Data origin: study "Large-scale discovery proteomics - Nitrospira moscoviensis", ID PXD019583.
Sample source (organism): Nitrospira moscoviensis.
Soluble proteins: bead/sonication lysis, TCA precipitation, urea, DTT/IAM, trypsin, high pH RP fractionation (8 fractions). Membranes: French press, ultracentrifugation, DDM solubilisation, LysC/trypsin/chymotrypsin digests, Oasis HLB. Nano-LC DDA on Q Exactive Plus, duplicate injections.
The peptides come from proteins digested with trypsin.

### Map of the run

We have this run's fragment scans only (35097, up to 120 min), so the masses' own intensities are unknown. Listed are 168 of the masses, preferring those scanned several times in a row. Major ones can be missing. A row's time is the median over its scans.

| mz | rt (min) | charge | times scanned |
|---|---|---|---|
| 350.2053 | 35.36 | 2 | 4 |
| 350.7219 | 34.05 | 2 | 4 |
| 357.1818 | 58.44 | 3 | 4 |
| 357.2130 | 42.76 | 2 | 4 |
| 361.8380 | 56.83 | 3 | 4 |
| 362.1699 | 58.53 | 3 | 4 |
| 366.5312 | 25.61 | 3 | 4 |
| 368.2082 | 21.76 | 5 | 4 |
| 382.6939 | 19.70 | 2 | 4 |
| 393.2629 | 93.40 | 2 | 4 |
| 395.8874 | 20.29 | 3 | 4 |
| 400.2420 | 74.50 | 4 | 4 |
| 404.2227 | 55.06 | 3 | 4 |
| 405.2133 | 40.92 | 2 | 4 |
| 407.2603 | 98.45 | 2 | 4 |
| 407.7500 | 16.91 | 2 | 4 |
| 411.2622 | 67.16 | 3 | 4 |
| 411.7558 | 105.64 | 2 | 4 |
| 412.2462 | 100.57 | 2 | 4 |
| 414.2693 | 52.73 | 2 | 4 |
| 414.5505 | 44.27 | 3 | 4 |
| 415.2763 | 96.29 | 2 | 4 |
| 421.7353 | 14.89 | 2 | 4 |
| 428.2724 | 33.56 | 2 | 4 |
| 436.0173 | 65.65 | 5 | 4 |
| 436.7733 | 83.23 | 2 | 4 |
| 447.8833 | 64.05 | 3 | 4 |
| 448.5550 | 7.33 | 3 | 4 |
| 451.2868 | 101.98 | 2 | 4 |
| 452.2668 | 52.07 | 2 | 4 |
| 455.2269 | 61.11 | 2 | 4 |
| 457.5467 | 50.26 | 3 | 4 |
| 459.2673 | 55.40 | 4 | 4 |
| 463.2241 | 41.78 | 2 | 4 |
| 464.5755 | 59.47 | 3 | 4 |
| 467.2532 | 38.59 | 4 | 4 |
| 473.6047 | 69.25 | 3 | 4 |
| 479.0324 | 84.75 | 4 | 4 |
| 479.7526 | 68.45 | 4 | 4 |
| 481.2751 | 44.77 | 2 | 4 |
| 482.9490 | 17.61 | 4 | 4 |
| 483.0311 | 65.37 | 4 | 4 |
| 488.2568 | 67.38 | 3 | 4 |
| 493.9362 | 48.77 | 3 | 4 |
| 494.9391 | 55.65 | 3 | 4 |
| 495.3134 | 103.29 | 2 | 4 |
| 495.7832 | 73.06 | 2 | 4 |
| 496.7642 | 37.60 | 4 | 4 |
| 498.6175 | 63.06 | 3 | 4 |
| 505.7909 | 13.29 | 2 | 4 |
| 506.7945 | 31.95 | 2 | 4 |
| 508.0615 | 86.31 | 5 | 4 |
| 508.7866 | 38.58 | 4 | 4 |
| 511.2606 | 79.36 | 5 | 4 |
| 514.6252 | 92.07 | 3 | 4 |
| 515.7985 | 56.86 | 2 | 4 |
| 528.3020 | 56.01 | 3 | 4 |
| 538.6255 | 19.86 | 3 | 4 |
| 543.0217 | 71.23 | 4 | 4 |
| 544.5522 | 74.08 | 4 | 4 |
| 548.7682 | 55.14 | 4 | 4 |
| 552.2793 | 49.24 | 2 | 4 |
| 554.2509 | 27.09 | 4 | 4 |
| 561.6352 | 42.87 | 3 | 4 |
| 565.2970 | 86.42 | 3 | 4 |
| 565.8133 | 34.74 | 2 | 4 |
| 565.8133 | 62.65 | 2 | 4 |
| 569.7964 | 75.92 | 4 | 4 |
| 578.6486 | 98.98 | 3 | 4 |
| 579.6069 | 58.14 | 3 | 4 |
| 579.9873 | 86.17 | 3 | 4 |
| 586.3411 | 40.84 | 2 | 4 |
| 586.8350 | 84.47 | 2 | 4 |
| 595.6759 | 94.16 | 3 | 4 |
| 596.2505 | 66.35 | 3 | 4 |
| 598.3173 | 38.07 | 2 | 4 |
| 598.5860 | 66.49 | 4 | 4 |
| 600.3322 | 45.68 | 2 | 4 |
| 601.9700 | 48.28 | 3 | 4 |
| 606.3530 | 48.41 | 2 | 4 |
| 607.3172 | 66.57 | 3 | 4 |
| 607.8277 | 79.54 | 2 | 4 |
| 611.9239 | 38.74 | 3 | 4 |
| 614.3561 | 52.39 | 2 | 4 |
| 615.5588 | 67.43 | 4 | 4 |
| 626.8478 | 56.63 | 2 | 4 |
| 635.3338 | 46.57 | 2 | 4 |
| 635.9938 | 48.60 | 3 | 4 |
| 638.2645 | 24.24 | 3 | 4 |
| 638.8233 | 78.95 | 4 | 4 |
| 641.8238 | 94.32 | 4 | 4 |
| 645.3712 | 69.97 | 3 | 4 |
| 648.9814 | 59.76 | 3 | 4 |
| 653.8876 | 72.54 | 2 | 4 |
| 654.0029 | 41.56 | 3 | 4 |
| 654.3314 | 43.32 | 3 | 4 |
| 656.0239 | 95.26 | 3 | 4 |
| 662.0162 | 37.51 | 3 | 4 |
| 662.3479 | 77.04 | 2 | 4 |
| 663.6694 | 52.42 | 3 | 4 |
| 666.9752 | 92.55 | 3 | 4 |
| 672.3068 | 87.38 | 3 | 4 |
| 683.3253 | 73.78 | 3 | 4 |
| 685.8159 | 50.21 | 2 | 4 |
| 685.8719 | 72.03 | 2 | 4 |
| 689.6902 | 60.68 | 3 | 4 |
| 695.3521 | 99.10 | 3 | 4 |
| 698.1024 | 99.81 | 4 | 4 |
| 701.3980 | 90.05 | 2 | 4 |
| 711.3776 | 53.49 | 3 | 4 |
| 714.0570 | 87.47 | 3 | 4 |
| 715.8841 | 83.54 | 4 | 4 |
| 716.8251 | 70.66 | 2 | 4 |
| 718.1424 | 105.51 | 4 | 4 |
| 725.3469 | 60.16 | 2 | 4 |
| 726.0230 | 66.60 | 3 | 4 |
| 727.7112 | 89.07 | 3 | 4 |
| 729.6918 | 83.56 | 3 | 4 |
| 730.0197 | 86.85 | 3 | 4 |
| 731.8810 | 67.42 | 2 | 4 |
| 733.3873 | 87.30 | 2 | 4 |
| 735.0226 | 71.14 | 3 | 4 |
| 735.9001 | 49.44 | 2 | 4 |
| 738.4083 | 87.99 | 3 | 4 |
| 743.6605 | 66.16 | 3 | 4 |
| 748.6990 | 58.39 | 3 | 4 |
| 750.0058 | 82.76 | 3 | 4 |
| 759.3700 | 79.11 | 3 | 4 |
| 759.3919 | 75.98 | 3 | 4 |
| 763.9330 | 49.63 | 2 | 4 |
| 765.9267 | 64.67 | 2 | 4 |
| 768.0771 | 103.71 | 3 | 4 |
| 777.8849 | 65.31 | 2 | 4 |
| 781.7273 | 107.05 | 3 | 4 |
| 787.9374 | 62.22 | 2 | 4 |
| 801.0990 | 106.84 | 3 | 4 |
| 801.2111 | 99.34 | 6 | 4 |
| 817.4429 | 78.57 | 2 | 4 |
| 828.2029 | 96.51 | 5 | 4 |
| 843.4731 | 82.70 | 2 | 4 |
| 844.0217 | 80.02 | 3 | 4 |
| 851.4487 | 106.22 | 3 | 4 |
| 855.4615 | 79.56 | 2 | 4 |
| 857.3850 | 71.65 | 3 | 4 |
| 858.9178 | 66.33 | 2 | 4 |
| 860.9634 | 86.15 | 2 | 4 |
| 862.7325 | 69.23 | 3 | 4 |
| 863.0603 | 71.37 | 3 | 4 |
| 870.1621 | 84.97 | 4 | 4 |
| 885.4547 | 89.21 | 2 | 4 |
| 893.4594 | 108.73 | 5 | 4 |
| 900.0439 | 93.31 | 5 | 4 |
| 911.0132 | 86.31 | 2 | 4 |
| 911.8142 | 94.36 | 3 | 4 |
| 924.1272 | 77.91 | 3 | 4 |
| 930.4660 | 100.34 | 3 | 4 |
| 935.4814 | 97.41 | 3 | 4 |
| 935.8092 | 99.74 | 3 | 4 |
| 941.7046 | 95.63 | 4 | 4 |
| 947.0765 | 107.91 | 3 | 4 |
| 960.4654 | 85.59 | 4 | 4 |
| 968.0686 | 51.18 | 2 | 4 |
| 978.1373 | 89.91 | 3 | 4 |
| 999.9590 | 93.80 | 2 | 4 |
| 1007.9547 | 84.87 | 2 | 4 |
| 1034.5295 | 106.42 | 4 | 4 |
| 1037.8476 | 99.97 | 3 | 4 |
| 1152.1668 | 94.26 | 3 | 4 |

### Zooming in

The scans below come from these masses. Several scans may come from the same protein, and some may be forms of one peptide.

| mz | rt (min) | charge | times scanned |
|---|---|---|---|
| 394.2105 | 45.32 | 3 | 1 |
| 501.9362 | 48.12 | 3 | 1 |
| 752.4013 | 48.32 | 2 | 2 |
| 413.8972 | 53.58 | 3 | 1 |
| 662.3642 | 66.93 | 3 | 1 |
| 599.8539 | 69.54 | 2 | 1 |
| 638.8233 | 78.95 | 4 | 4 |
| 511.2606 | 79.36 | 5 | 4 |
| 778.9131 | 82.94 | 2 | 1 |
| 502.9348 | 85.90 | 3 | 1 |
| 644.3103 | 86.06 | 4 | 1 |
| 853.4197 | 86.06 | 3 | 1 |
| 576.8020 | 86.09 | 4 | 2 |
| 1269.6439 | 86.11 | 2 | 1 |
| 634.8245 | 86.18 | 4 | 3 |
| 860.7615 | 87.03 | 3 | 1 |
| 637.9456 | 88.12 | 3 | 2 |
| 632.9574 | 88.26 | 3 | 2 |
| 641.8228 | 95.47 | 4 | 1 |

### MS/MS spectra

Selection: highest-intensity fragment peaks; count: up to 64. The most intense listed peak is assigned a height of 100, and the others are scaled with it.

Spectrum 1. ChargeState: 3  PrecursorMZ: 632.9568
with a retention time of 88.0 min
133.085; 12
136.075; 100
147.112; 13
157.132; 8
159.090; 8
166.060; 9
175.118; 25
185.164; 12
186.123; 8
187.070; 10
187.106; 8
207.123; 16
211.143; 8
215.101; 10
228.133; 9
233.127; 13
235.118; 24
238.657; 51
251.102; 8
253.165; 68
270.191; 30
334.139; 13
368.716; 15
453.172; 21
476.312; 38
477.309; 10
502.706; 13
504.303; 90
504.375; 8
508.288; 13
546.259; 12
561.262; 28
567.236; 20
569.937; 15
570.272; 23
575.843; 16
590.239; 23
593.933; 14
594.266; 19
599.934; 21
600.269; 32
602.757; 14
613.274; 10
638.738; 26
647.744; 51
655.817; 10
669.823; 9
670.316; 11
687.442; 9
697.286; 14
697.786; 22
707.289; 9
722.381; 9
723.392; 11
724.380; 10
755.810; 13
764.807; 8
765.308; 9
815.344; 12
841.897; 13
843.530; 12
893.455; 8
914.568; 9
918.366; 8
Suggested sequence: unknown

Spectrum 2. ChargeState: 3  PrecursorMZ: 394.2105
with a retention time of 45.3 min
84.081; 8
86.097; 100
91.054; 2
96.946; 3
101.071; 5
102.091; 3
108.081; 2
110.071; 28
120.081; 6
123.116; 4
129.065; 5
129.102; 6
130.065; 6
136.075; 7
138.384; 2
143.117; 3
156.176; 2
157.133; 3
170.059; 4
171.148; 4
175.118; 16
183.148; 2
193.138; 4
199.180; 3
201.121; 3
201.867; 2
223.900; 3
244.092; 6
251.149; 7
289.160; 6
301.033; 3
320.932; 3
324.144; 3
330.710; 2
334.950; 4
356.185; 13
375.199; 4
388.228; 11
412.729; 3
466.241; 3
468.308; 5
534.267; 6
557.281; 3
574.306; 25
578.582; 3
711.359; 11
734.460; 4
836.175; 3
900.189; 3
Suggested sequence: LGADLHWVNR 99%
Protein: Octanoyltransferase (lipB, A0A0K2G775)
Fragment annotation: 175.12 = y1+; 289.16 = y2+; 388.23 = y3+; 574.31 = y4+; 711.36 = y5+; 356.19 = y5++; 412.73 = y6++; 534.27 = y9++; 557.28 = y4-NH3+; 143.12 = a2+; 101.07 = int. GA-CO; 129.07 = int. GA; 244.09 = int. GAD; 251.15 = int. LH; 324.14 = int. HW; 86.10 = imm(L/I); 110.07 = imm(H)

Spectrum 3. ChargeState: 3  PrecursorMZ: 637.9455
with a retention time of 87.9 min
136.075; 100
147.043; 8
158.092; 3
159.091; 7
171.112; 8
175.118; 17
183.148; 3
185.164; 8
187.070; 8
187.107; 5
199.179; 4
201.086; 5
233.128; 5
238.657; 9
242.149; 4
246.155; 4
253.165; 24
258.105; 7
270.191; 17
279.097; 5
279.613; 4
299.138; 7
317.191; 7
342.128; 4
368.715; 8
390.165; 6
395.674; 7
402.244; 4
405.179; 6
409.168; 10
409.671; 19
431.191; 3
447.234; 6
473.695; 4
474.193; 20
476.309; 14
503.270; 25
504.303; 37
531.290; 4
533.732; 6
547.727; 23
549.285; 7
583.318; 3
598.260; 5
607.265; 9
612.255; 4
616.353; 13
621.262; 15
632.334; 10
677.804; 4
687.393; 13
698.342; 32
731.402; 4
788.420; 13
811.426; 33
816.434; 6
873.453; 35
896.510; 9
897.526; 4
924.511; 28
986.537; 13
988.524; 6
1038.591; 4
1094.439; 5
Suggested sequence: unknown

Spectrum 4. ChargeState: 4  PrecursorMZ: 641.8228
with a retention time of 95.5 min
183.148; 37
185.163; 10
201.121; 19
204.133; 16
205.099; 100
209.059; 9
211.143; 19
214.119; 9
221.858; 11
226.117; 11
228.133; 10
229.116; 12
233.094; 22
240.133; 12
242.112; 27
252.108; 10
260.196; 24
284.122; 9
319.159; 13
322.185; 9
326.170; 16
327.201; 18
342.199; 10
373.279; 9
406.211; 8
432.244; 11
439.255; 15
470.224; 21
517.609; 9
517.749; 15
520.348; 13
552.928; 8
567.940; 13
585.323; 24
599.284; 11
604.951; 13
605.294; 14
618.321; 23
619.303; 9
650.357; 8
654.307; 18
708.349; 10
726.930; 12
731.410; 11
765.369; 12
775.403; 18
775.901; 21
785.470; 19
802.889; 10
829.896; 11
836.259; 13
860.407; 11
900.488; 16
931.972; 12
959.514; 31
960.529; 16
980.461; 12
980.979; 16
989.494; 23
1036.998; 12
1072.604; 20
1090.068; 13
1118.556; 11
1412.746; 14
Suggested sequence: TMPGSLDEALHNLEK(fo)DHQFLLK 35%
Protein: Glutamine synthetase (glnA, A0A0K2G9R8), if the peptide is right
Fragment annotation: 260.20 = y2+; 373.28 = y3+; 520.35 = y4+; 785.47 = y6+; 900.49 = y7+; 1412.75 = y11+; 775.40 = y12++; 989.49 = y16++; 233.09 = b2+; 980.98 = y16-NH3++; 205.10 = a2+; 242.11 = int. PGS; 322.19 = int. ALH; 470.22 = int. PGSLD; 775.90 = y12++ isotope

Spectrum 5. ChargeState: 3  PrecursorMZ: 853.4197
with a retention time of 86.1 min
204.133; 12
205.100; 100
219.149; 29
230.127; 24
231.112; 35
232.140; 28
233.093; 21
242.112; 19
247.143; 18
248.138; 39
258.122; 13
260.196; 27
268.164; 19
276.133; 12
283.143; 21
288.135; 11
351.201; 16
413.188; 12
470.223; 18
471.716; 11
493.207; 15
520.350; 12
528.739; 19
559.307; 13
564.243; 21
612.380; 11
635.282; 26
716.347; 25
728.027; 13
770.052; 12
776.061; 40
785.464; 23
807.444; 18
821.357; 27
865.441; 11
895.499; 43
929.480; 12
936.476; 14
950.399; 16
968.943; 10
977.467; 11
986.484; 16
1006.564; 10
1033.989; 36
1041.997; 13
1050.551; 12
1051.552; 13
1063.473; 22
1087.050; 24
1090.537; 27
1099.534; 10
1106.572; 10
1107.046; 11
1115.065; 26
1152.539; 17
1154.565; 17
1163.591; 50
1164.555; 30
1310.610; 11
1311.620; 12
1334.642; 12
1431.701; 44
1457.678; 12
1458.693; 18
Suggested sequence: TMPGSLDEALHNLEKDHQFLLK and a sodium ion in place of a proton (+21.982 Da), position not fixed by the fragments 40%
Protein: Glutamine synthetase (glnA, A0A0K2G9R8), if the peptide is right
Fragment annotation: 260.20 = y2+; 520.35 = y4+; 785.46 = y6+; 1050.55 = y8+; 986.48 = y16++; 1115.07 = y19++; 1163.59 = y20++; 776.06 = y20+++; 233.09 = b2+; 1152.54 = b11+; 1106.57 = y19-NH3++; 205.10 = a2+; 242.11 = int. PGS; 470.22 = int. PGSLD; 1051.55 = y8+ isotope

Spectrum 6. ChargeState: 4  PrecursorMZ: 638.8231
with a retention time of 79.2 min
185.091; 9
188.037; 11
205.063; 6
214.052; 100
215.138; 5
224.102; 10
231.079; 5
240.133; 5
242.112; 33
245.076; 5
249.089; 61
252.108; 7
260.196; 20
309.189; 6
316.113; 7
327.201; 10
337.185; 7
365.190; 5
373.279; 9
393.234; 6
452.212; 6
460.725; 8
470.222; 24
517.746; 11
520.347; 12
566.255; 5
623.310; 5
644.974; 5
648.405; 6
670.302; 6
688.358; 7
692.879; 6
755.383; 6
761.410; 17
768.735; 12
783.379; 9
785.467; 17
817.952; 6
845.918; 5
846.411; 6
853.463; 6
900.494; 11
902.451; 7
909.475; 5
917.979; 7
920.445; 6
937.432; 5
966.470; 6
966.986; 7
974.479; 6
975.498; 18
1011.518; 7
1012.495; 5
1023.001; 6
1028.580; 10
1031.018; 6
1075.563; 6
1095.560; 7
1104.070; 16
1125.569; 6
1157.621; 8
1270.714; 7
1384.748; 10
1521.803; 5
Suggested sequence: TM(ox)PGSLDEALHNLEKDHQFLLK 99%
Protein: Glutamine synthetase (glnA, A0A0K2G9R8)
Fragment annotation: 260.20 = y2+; 373.28 = y3+; 520.35 = y4+; 648.41 = y5+; 785.47 = y6+; 393.23 = y6++; 900.49 = y7+; 1028.58 = y8+; 1157.62 = y9+; 1270.71 = y10+; 1384.75 = y11+; 692.88 = y11++; 1521.80 = y12+; 761.41 = y12++; 817.95 = y13++; 853.46 = y14++; 917.98 = y15++; 975.50 = y16++; 688.36 = y17+++; 1075.56 = y18++; 1104.07 = y19++; 768.74 = y20+++; 249.09 = b2+; 909.48 = y15-NH3++; 966.99 = y16-NH3++; 1095.56 = y19-NH3++; 185.09 = b2-CH4SO+; 231.08 = b2-H2O+; 224.10 = int. PGS-H2O; 242.11 = int. PGS; 245.08 = int. DE; 252.11 = int. HN; 316.11 = int. DEA; 365.19 = int. LHN; 470.22 = int. PGSLD

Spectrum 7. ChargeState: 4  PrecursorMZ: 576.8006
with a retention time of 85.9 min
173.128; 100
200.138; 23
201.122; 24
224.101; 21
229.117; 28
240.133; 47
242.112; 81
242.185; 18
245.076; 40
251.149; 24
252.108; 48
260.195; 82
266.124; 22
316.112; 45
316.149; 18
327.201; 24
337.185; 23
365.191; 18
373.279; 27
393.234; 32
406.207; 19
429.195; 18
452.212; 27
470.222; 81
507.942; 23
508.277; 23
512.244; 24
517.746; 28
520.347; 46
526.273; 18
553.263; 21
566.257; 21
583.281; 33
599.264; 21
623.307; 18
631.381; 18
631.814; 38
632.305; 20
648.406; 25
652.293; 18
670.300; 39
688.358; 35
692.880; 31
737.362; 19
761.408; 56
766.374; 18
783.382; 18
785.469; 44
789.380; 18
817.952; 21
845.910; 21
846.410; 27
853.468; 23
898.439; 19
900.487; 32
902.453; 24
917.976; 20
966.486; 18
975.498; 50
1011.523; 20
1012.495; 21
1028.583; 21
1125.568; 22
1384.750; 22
Relative to scan 6, this peptide measures about 248.09 Da lighter. Recurring here: scan 6's y7+, y8+, y11+, y11++, y12++, y13++, y14++ and y16++.
Suggested sequence: PGSLDEALHNLEKDHQFLLK 99%
Protein: Glutamine synthetase (glnA, A0A0K2G9R8)
Fragment annotation: 260.20 = y2+; 373.28 = y3+; 520.35 = y4+; 648.41 = y5+; 785.47 = y6+; 393.23 = y6++; 900.49 = y7+; 1028.58 = y8+; 1384.75 = y11+; 692.88 = y11++; 761.41 = y12++; 507.94 = y12+++; 817.95 = y13++; 853.47 = y14++; 975.50 = y16++; 242.11 = b3+; 470.22 = b5+; 599.26 = b6+; 670.30 = b7+; 783.38 = b8+; 517.75 = b10++; 242.19 = y2-H2O+; 631.38 = y5-NH3+; 224.10 = b3-H2O+; 337.19 = b4-H2O+; 452.21 = b5-H2O+; 652.29 = b7-H2O+; 173.13 = int. SL-CO; 201.12 = int. SL; 229.12 = int. LD; 245.08 = int. DE; 251.15 = int. LH; 252.11 = int. HN; 266.12 = int. HQ; 316.11 = int. DEA; 316.15 = int. SLD; 365.19 = int. LHN; 429.20 = int. LDEA; 526.27 = int. HQFL; 508.28 = y12+++ isotope

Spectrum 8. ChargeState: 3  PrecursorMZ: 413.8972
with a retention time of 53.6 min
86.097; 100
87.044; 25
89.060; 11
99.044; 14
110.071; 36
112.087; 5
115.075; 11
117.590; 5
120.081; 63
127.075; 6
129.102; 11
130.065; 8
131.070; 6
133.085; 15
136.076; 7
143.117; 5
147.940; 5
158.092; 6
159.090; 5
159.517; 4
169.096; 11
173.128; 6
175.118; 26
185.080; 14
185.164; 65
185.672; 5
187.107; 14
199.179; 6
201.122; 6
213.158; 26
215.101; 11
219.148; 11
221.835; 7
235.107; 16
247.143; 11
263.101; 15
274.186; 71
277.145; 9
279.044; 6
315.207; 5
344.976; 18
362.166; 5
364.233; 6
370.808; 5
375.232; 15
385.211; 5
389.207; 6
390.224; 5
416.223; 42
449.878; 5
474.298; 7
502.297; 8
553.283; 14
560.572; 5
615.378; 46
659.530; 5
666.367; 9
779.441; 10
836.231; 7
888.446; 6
Suggested sequence: VDFVLLHPGSR 99%
Protein: DUF2726 domain-containing protein (NITMOv2_0312, A0A0K2G738)
Fragment annotation: 175.12 = y1+; 416.22 = y4+; 553.28 = y5+; 277.15 = y5++; 666.37 = y6+; 779.44 = y7+; 390.22 = y7++; 215.10 = b2+; 362.17 = b3+; 158.09 = y1-NH3+; 187.11 = a2+; 364.23 = int. LLH; 86.10 = imm(L/I); 110.07 = imm(H); 112.09 = imm(R-NH3); 120.08 = imm(F)

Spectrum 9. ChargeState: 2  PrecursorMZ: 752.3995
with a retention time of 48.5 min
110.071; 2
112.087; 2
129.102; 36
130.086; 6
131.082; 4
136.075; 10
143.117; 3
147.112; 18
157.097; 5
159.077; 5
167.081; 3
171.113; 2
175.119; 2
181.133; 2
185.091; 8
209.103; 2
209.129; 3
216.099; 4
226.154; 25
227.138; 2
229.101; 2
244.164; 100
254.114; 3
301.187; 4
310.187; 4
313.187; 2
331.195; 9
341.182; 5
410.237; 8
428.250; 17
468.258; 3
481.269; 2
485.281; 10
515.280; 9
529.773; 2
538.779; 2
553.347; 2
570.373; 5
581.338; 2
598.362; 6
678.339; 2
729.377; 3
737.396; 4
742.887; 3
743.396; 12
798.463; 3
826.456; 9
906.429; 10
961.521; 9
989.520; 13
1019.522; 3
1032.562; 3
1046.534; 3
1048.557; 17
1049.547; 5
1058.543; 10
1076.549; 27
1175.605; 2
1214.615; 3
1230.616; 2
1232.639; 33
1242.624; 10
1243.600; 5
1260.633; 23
Suggested sequence: SAGIRIPMYSPSPK 99%
Protein: Glutamine synthetase (glnA, A0A0K2G9R8)
Fragment annotation: 147.11 = y1+; 244.16 = y2+; 331.20 = y3+; 428.25 = y4+; 515.28 = y5+; 678.34 = y6+; 906.43 = y8+; 1019.52 = y9+; 159.08 = b2+; 216.10 = b3+; 485.28 = b5+; 598.36 = b6+; 826.46 = b8+; 989.52 = b9+; 1076.55 = b10+; 538.78 = b10++; 1260.63 = b12+; 129.10 = y1-H2O+; 130.09 = y1-NH3+; 226.15 = y2-H2O+; 227.14 = y2-NH3+; 313.19 = y3-H2O+; 410.24 = y4-H2O+; 468.26 = b5-NH3+; 581.34 = b6-NH3+; 1058.54 = b10-H2O+; 529.77 = b10-H2O++; 1242.62 = b12-H2O+; 1243.60 = b12-NH3+; 131.08 = a2+; 570.37 = a6+; 798.46 = a8+; 961.52 = a9+; 1048.56 = a10+; 1232.64 = a12+; 743.40 = precursor-H2O++; 143.12 = int. GI-CO; 157.10 = int. SP-CO; 167.08 = int. SP-H2O; 171.11 = int. GI; 185.09 = int. SP; 229.10 = int. PM; 112.09 = imm(R-NH3); 136.08 = imm(Y)

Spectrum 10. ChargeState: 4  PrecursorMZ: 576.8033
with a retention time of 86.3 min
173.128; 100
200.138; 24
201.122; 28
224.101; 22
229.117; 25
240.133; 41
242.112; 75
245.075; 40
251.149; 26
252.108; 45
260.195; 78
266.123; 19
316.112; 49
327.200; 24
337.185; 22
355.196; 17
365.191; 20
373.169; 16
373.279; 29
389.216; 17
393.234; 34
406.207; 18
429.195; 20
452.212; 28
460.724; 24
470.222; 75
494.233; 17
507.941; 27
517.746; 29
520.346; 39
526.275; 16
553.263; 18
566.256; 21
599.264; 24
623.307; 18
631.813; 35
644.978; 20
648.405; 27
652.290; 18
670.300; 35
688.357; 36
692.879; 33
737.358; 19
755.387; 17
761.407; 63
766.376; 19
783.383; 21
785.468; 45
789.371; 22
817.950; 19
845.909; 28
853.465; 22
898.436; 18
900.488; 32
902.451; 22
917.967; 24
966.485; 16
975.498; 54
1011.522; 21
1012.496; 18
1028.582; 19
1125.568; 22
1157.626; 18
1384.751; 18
Same precursor as scan 7 and at about the same time. The peaks in common include scan 7's y8+, y11+, y11++, y12++, y12+++, y13++, y14++ and y16++.
Suggested sequence: PGSLDEALHNLEKDHQFLLK 99%
Protein: Glutamine synthetase (glnA, A0A0K2G9R8)
Fragment annotation: 260.20 = y2+; 373.28 = y3+; 520.35 = y4+; 648.41 = y5+; 785.47 = y6+; 393.23 = y6++; 900.49 = y7+; 1028.58 = y8+; 1157.63 = y9+; 1384.75 = y11+; 692.88 = y11++; 761.41 = y12++; 507.94 = y12+++; 817.95 = y13++; 853.47 = y14++; 975.50 = y16++; 242.11 = b3+; 355.20 = b4+; 470.22 = b5+; 599.26 = b6+; 670.30 = b7+; 783.38 = b8+; 460.72 = b9++; 517.75 = b10++; 224.10 = b3-H2O+; 337.19 = b4-H2O+; 452.21 = b5-H2O+; 652.29 = b7-H2O+; 327.20 = a4+; 755.39 = a8+; 173.13 = int. SL-CO; 201.12 = int. SL; 229.12 = int. LD; 245.08 = int. DE; 251.15 = int. LH; 252.11 = int. HN; 266.12 = int. HQ; 316.11 = int. DEA; 365.19 = int. LHN; 373.17 = int. EKD; 389.22 = int. QFL; 429.20 = int. LDEA; 494.23 = int. HNLE; 526.28 = int. HQFL

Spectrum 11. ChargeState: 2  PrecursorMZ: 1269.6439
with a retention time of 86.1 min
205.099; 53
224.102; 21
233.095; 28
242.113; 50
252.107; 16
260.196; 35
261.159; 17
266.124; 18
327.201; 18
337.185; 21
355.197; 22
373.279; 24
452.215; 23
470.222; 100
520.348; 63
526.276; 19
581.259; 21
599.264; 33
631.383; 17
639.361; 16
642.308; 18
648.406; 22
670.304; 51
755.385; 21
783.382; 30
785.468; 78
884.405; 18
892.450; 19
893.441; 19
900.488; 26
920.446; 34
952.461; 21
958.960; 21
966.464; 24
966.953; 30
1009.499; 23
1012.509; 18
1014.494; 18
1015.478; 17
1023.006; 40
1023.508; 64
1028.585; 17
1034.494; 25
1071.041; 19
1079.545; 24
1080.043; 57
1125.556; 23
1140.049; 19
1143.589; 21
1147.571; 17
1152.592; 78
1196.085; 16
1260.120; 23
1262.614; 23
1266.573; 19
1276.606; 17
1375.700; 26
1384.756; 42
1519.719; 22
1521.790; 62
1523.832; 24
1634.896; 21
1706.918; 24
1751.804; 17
Suggested sequence: TMPGSLDEALHNLEKDHQFLLK via the M+2 peak 99%
Protein: Glutamine synthetase (glnA, A0A0K2G9R8)
Fragment annotation: 260.20 = y2+; 373.28 = y3+; 520.35 = y4+; 648.41 = y5+; 785.47 = y6+; 900.49 = y7+; 1028.59 = y8+; 1384.76 = y11+; 1634.90 = y13+; 1152.59 = y20++; 233.10 = b2+; 1015.48 = b10+; 1266.57 = b12+; 631.38 = y5-NH3+; 1143.59 = y20-H2O++; 205.10 = a2+; 1260.12 = precursor-NH3++; 224.10 = int. PGS-H2O; 242.11 = int. PGS; 355.20 = int. PGSL; 470.22 = int. PGSLD; 526.28 = int. HQFL; 599.26 = int. PGSLDE

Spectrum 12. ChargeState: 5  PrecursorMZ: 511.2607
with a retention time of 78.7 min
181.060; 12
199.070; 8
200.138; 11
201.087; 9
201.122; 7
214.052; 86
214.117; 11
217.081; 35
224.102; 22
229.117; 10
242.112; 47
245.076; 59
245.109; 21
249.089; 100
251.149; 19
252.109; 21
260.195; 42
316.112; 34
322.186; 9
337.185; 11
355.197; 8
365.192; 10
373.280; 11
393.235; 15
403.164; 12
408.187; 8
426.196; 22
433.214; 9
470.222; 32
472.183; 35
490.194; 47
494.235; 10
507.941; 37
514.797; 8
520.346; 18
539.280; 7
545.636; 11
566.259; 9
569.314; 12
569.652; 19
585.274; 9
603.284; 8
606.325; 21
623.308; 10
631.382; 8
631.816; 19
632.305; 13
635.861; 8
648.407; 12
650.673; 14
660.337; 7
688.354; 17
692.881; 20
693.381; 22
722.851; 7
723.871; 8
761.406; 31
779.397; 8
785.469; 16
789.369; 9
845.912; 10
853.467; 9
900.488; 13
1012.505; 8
The same neutral mass as scan 6, in a different charge state and at about the same time. The peaks in common include scan 6's y4+, y5+, y6+, y6++, y7+, y11++, y12++ and y14++.
Suggested sequence: TM(ox)PGSLDEALHNLEKDHQFLLK 99%
Protein: Glutamine synthetase (glnA, A0A0K2G9R8)
Fragment annotation: 260.20 = y2+; 373.28 = y3+; 520.35 = y4+; 648.41 = y5+; 785.47 = y6+; 393.24 = y6++; 900.49 = y7+; 514.80 = y8++; 635.86 = y10++; 692.88 = y11++; 761.41 = y12++; 507.94 = y12+++; 545.64 = y13+++; 853.47 = y14++; 569.31 = y14+++; 650.67 = y16+++; 249.09 = b2+; 403.16 = b4+; 490.19 = b5+; 603.28 = b6+; 631.38 = y5-NH3+; 426.20 = b5-CH4SO+; 472.18 = b5-H2O+; 539.28 = b6-CH4SO+; 585.27 = b6-H2O+; 201.09 = int. EA; 201.12 = int. SL; 217.08 = int. DE-CO; 224.10 = int. PGS-H2O; 229.12 = int. LD; 242.11 = int. PGS; 245.08 = int. DE; 251.15 = int. LH; 252.11 = int. HN; 316.11 = int. DEA; 322.19 = int. ALH; 355.20 = int. PGSL; 365.19 = int. LHN; 470.22 = int. PGSLD; 494.24 = int. HNLE; 569.65 = y14+++ isotope; 693.38 = y11++ isotope

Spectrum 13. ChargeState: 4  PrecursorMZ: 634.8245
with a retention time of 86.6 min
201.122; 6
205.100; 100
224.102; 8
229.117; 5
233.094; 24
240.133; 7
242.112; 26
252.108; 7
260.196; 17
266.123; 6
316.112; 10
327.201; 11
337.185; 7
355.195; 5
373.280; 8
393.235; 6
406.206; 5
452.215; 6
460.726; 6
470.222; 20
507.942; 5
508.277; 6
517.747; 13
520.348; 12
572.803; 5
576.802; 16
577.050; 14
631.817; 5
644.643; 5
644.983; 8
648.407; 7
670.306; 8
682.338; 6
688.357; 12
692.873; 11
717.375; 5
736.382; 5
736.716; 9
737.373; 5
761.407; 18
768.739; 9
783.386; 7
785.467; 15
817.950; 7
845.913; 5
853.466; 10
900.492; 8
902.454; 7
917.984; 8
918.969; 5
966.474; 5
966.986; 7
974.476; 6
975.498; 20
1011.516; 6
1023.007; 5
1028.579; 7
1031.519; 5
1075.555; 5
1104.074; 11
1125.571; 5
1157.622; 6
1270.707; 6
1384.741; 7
Relative to scan 6, the neutral mass is about 15.99 Da lighter. The peaks in common include that scan's y13++, y14++, y15++, y16++, y17+++, y18++, y19++ and y20+++. Shifted by that mass: scan 6's b2+ to 233.09.
Suggested sequence: TMPGSLDEALHNLEKDHQFLLK 99%
Protein: Glutamine synthetase (glnA, A0A0K2G9R8)
Fragment annotation: 260.20 = y2+; 373.28 = y3+; 520.35 = y4+; 648.41 = y5+; 785.47 = y6+; 393.24 = y6++; 900.49 = y7+; 1028.58 = y8+; 1157.62 = y9+; 1270.71 = y10+; 1384.74 = y11+; 692.87 = y11++; 761.41 = y12++; 507.94 = y12+++; 817.95 = y13++; 853.47 = y14++; 917.98 = y15++; 975.50 = y16++; 688.36 = y17+++; 1075.56 = y18++; 717.38 = y18+++; 1104.07 = y19++; 736.38 = y19+++; 768.74 = y20+++; 576.80 = y20++++; 233.09 = b2+; 966.99 = y16-NH3++; 205.10 = a2+; 201.12 = int. SL; 224.10 = int. PGS-H2O; 229.12 = int. LD; 242.11 = int. PGS; 252.11 = int. HN; 266.12 = int. HQ; 316.11 = int. DEA; 355.20 = int. PGSL; 470.22 = int. PGSLD; 508.28 = y12+++ isotope; 577.05 = y20++++ isotope; 736.72 = y19+++ isotope

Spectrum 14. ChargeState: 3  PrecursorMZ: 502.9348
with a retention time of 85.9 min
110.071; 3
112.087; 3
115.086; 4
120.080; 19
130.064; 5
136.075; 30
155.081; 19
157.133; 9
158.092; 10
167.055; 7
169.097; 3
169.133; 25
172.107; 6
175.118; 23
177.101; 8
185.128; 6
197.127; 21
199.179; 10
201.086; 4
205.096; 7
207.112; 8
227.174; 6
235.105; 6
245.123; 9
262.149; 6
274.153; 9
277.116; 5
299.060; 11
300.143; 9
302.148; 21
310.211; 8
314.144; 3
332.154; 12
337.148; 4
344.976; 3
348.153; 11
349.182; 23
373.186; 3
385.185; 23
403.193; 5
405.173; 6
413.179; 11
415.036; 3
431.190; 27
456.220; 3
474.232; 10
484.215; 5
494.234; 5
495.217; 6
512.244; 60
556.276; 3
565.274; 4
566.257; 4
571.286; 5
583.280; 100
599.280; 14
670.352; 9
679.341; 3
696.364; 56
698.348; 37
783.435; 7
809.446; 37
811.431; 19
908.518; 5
Suggested sequence: PGFEAPVLLAYSSR 99%
Protein: Glutamine synthetase (glnA, A0A0K2G9R8)
Fragment annotation: 175.12 = y1+; 262.15 = y2+; 349.18 = y3+; 512.24 = y4+; 583.28 = y5+; 696.36 = y6+; 809.45 = y7+; 908.52 = y8+; 155.08 = b2+; 302.15 = b3+; 431.19 = b4+; 599.28 = b6+; 698.35 = b7+; 811.43 = b8+; 158.09 = y1-NH3+; 245.12 = y2-NH3+; 332.15 = y3-NH3+; 494.23 = y4-H2O+; 495.22 = y4-NH3+; 565.27 = y5-H2O+; 566.26 = y5-NH3+; 679.34 = y6-NH3+; 413.18 = b4-H2O+; 484.22 = b5-H2O+; 274.15 = a3+; 403.19 = a4+; 571.29 = a6+; 670.35 = a7+; 783.44 = a8+; 157.13 = int. LA-CO; 169.10 = int. AP; 169.13 = int. PV-CO; 177.10 = int. GF-CO; 185.13 = int. LA; 197.13 = int. PV; 199.18 = int. LL-CO; 201.09 = int. EA; 205.10 = int. GF; 207.11 = int. AY-CO; 227.17 = int. LL; 235.11 = int. AY; 277.12 = int. FE; 310.21 = int. PVL; 348.15 = int. FEA; 405.17 = int. GFEA; 112.09 = imm(R-NH3); 120.08 = imm(F); 136.08 = imm(Y)

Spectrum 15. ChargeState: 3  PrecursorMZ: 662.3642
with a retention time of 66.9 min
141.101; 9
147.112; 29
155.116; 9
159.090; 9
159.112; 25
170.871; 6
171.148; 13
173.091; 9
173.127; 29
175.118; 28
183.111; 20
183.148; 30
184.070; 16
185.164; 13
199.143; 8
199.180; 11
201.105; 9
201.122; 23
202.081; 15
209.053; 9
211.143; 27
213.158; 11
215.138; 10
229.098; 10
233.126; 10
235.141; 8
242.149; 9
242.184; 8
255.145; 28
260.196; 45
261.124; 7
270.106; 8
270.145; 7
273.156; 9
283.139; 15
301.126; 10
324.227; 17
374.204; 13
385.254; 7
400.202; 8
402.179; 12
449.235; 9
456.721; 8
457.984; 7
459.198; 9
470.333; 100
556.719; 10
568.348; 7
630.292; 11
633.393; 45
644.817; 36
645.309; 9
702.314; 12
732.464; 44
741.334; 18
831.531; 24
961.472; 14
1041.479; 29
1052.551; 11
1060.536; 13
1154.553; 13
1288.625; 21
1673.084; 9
Suggested sequence: GGSVTYHGPGQIVVYPILK 99%
Protein: Octanoyltransferase (lipB, A0A0K2G775)
Fragment annotation: 147.11 = y1+; 260.20 = y2+; 470.33 = y4+; 633.39 = y5+; 732.46 = y6+; 831.53 = y7+; 202.08 = b3+; 702.31 = b7+; 1041.48 = b11+; 1154.55 = b12+; 242.18 = y2-H2O+; 184.07 = b3-H2O+; 283.14 = b4-H2O+; 741.33 = b8-H2O+; 324.23 = int. PIL; 374.20 = int. YPI; 402.18 = int. TYH; 459.20 = int. TYHG

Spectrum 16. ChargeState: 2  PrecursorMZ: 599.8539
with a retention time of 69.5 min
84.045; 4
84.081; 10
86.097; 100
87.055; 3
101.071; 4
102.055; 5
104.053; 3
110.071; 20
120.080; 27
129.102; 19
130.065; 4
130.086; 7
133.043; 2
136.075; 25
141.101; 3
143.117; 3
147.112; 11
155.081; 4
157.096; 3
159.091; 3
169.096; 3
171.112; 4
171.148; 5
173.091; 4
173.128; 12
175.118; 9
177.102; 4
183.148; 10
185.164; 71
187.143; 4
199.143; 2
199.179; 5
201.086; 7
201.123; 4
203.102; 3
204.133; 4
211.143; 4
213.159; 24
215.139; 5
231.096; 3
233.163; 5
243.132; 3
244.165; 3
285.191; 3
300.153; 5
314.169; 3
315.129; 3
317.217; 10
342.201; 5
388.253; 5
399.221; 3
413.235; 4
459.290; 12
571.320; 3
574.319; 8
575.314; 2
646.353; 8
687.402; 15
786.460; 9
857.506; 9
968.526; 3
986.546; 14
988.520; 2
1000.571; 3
Suggested sequence: VIEAVLDAAGIK 99%
Protein: DUF2726 domain-containing protein (NITMOv2_0312, A0A0K2G738)
Fragment annotation: 147.11 = y1+; 317.22 = y3+; 388.25 = y4+; 459.29 = y5+; 574.32 = y6+; 687.40 = y7+; 786.46 = y8+; 857.51 = y9+; 986.55 = y10+; 213.16 = b2+; 342.20 = b3+; 413.24 = b4+; 129.10 = y1-H2O+; 130.09 = y1-NH3+; 185.16 = a2+; 143.12 = int. AV-CO; 171.11 = int. AV; 173.09 = int. EA-CO; 201.09 = int. EA; 215.14 = int. IE-CO; 243.13 = int. IE; 300.15 = int. EAV; 314.17 = int. IEA; 315.13 = int. DAAG; 399.22 = int. AVLD; 84.05 = imm(E-H2O); 84.08 = imm(K-NH3); 86.10 = imm(L/I); 102.06 = imm(E)

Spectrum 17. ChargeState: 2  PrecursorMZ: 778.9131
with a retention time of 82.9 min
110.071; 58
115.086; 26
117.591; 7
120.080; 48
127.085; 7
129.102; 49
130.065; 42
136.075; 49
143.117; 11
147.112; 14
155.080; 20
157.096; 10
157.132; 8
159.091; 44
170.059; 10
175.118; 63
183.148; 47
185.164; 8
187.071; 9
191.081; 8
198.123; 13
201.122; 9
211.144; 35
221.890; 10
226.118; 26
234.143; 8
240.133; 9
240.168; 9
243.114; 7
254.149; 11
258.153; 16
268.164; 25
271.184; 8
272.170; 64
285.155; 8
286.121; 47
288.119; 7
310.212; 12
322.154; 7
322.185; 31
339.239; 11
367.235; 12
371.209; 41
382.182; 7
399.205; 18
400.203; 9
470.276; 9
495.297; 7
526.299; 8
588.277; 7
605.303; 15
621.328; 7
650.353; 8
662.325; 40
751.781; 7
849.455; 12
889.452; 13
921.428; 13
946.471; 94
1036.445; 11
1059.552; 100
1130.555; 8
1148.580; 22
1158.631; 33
Suggested sequence: MGPLVLGNLGPGEFR 99%
Protein: Pseudouridine synthase (rluB, A0A0K2G9Z3)
Fragment annotation: 175.12 = y1+; 322.19 = y2+; 605.30 = y5+; 662.33 = y6+; 889.45 = y8+; 946.47 = y9+; 1059.55 = y10+; 1158.63 = y11+; 286.12 = b3+; 399.21 = b4+; 588.28 = y5-NH3+; 371.21 = a4+; 268.16 = int. GPL; 285.16 = int. LGN; 310.21 = int. PLV; 367.24 = int. GPLV; 120.08 = imm(F)

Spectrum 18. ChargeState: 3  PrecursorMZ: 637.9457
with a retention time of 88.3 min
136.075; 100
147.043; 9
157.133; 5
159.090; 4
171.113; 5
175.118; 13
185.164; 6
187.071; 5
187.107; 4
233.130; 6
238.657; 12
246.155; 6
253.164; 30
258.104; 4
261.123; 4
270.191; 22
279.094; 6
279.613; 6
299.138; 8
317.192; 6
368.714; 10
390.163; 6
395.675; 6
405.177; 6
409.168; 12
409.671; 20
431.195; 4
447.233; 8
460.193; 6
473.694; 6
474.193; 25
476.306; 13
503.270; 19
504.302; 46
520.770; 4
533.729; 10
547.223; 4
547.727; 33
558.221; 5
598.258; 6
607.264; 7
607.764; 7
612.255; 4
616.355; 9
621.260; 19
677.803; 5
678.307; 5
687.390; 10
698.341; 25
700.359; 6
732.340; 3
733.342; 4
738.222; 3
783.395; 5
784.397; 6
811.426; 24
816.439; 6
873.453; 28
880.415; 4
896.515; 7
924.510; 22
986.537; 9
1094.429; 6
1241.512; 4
Suggested sequence: LRPHPYEFFLYYDV + an iron(III) ion in place of three protons (+52.911 Da) (site open) 30%
Protein: Glutamine synthetase (glnA, A0A0K2G9R8), if the peptide is right
Fragment annotation: 270.19 = b2+; 504.30 = b4+; 473.69 = b7++; 547.22 = b8++; 253.16 = b2-NH3+; 175.12 = b3-H2O++; 612.26 = b9-NH3++; 476.31 = a4+; 136.08 = imm(Y)

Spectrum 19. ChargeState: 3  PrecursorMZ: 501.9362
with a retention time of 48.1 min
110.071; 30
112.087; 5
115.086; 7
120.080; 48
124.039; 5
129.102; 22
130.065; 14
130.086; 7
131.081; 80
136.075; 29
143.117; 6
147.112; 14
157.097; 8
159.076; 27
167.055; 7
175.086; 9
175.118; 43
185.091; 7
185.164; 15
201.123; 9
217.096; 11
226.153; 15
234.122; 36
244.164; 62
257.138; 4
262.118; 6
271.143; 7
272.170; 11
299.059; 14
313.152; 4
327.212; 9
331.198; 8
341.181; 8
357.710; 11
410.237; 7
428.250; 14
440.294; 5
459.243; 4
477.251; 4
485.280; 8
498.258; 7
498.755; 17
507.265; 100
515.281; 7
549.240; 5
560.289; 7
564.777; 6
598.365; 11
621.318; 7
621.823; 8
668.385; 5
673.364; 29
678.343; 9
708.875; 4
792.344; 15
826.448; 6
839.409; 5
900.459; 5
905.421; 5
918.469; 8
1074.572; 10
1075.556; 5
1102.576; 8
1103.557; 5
Same neutral mass as scan 9, in a different charge state and at about the same time. The peaks in common include that scan's b6+, b8+, y1+, y2+, y3+, y4+, y5+ and y6+.
Suggested sequence: SAGIRIPMYSPSPK 99%
Protein: Glutamine synthetase (glnA, A0A0K2G9R8)
Fragment annotation: 147.11 = y1+; 244.16 = y2+; 331.20 = y3+; 428.25 = y4+; 515.28 = y5+; 678.34 = y6+; 673.36 = y12++; 159.08 = b2+; 485.28 = b5+; 598.37 = b6+; 826.45 = b8+; 129.10 = y1-H2O+; 130.09 = y1-NH3+; 226.15 = y2-H2O+; 157.10 = y3-H2O++; 410.24 = y4-H2O+; 498.26 = y5-NH3+; 621.82 = b12-H2O++; 131.08 = a2+; 327.21 = int. GIR; 440.29 = int. GIRI; 112.09 = imm(R-NH3); 136.08 = imm(Y)

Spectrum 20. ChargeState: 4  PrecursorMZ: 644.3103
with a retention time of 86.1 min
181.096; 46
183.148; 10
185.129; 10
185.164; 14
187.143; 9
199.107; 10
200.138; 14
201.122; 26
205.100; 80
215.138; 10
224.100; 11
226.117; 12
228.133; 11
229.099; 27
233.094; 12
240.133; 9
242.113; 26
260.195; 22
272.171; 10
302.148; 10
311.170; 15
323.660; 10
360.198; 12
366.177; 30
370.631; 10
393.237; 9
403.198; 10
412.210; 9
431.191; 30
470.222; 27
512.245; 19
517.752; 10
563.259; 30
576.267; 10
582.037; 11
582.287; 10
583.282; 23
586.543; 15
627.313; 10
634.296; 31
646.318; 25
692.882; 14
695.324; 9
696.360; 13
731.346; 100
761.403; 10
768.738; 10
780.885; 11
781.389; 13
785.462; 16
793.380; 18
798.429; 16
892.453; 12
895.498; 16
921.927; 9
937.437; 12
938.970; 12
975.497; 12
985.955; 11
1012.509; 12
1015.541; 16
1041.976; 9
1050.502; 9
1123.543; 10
Suggested sequence: TMPGSLDEALHNLEKDHQFLLK plus a calcium ion in place of two protons (+37.947 Da), site not determined 40%
Protein: Glutamine synthetase (glnA, A0A0K2G9R8), if the peptide is right
Fragment annotation: 260.20 = y2+; 187.14 = y3++; 785.46 = y6+; 393.24 = y6++; 692.88 = y11++; 761.40 = y12++; 781.39 = y20+++; 233.09 = b2+; 985.96 = y16-NH3++; 205.10 = a2+; 302.15 = a3+

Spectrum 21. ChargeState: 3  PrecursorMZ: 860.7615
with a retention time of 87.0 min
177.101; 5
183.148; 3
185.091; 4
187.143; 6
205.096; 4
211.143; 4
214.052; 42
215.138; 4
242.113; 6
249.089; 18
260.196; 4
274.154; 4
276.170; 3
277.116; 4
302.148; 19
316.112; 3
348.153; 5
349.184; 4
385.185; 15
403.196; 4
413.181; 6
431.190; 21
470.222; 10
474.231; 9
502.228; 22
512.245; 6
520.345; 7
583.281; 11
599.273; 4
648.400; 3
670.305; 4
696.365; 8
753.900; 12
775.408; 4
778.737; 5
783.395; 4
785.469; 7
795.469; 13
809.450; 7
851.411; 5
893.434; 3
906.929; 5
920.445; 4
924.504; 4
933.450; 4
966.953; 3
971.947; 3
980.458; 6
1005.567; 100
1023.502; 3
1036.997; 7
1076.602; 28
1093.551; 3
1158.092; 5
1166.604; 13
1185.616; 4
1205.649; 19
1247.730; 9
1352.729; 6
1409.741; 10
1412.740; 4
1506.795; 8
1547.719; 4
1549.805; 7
Suggested sequence: TM(ox)PGSLDEALHNLEK(fo)DHQFLLK 40%
Protein: Glutamine synthetase (glnA, A0A0K2G9R8), if the peptide is right
Fragment annotation: 260.20 = y2+; 187.14 = y3++; 520.35 = y4+; 648.40 = y5+; 785.47 = y6+; 1185.62 = y9+; 1412.74 = y11+; 1549.81 = y12+; 775.41 = y12++; 1166.60 = y20++; 249.09 = b2+; 966.95 = b17++; 1158.09 = y20-NH3++; 185.09 = b2-CH4SO+

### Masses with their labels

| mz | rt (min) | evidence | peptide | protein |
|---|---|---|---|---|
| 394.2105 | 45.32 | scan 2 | LGADLHWVNR | lipB |
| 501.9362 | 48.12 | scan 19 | SAGIRIPMYSPSPK | glnA |
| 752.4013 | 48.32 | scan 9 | SAGIRIPMYSPSPK | glnA |
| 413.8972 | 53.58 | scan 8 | VDFVLLHPGSR | DUF2726 domain-containing protein (A0A0K2G738) |
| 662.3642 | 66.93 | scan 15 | GGSVTYHGPGQIVVYPILK | lipB |
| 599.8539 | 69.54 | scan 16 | VIEAVLDAAGIK | DUF2726 domain-containing protein (A0A0K2G738) |
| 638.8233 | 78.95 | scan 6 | TM(ox)PGSLDEALHNLEKDHQFLLK | glnA |
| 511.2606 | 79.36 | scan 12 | TM(ox)PGSLDEALHNLEKDHQFLLK | glnA |
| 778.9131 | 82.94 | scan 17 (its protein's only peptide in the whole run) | MGPLVLGNLGPGEFR | rluB (rests on one peptide) |
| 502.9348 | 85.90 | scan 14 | PGFEAPVLLAYSSR | glnA |
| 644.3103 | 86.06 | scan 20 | TMPGSLDEALHNLEKDHQFLLK + a calcium ion in place of two protons (+37.947 Da) (site open) (only a guess) | glnA, if the peptide is right |
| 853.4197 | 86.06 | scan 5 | TMPGSLDEALHNLEKDHQFLLK with a sodium ion in place of a proton (+21.982 Da) (unlocalised) (only a guess) | glnA, if the peptide is right |
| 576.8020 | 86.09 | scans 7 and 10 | PGSLDEALHNLEKDHQFLLK | glnA |
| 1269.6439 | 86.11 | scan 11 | TMPGSLDEALHNLEKDHQFLLK via the M+2 peak | glnA |
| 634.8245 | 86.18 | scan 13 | TMPGSLDEALHNLEKDHQFLLK | glnA |
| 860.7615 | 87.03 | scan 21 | TM(ox)PGSLDEALHNLEK(fo)DHQFLLK (only a guess) | glnA, if the peptide is right |
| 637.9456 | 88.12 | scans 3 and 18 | LRPHPYEFFLYYDV with an iron(III) ion in place of three protons (+52.911 Da); the site is not settled (only a guess) | glnA, if the peptide is right |
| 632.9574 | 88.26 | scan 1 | no label | - |
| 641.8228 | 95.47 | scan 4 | TMPGSLDEALHNLEK(fo)DHQFLLK (only a guess) | glnA, if the peptide is right |

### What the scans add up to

- Scans 2 and 15: 2 peptides of Octanoyltransferase (lipB, A0A0K2G775). These scans cover residues 88-116 of its 252 residues.
- Scans 6, 7, 9, 10, 11, 12, 13, 14 and 19: 4 peptides of Glutamine synthetase (glnA, A0A0K2G9R8). These scans cover residues 323-336, 339-352 and 409-430 of its 469 residues. Scans 4, 5, 18, 20 and 21 may belong here too.
- Scans 8 and 16: 2 peptides of DUF2726 domain-containing protein (NITMOv2_0312, A0A0K2G738). These scans cover residues 100-110 and 133-144 of its 169 residues.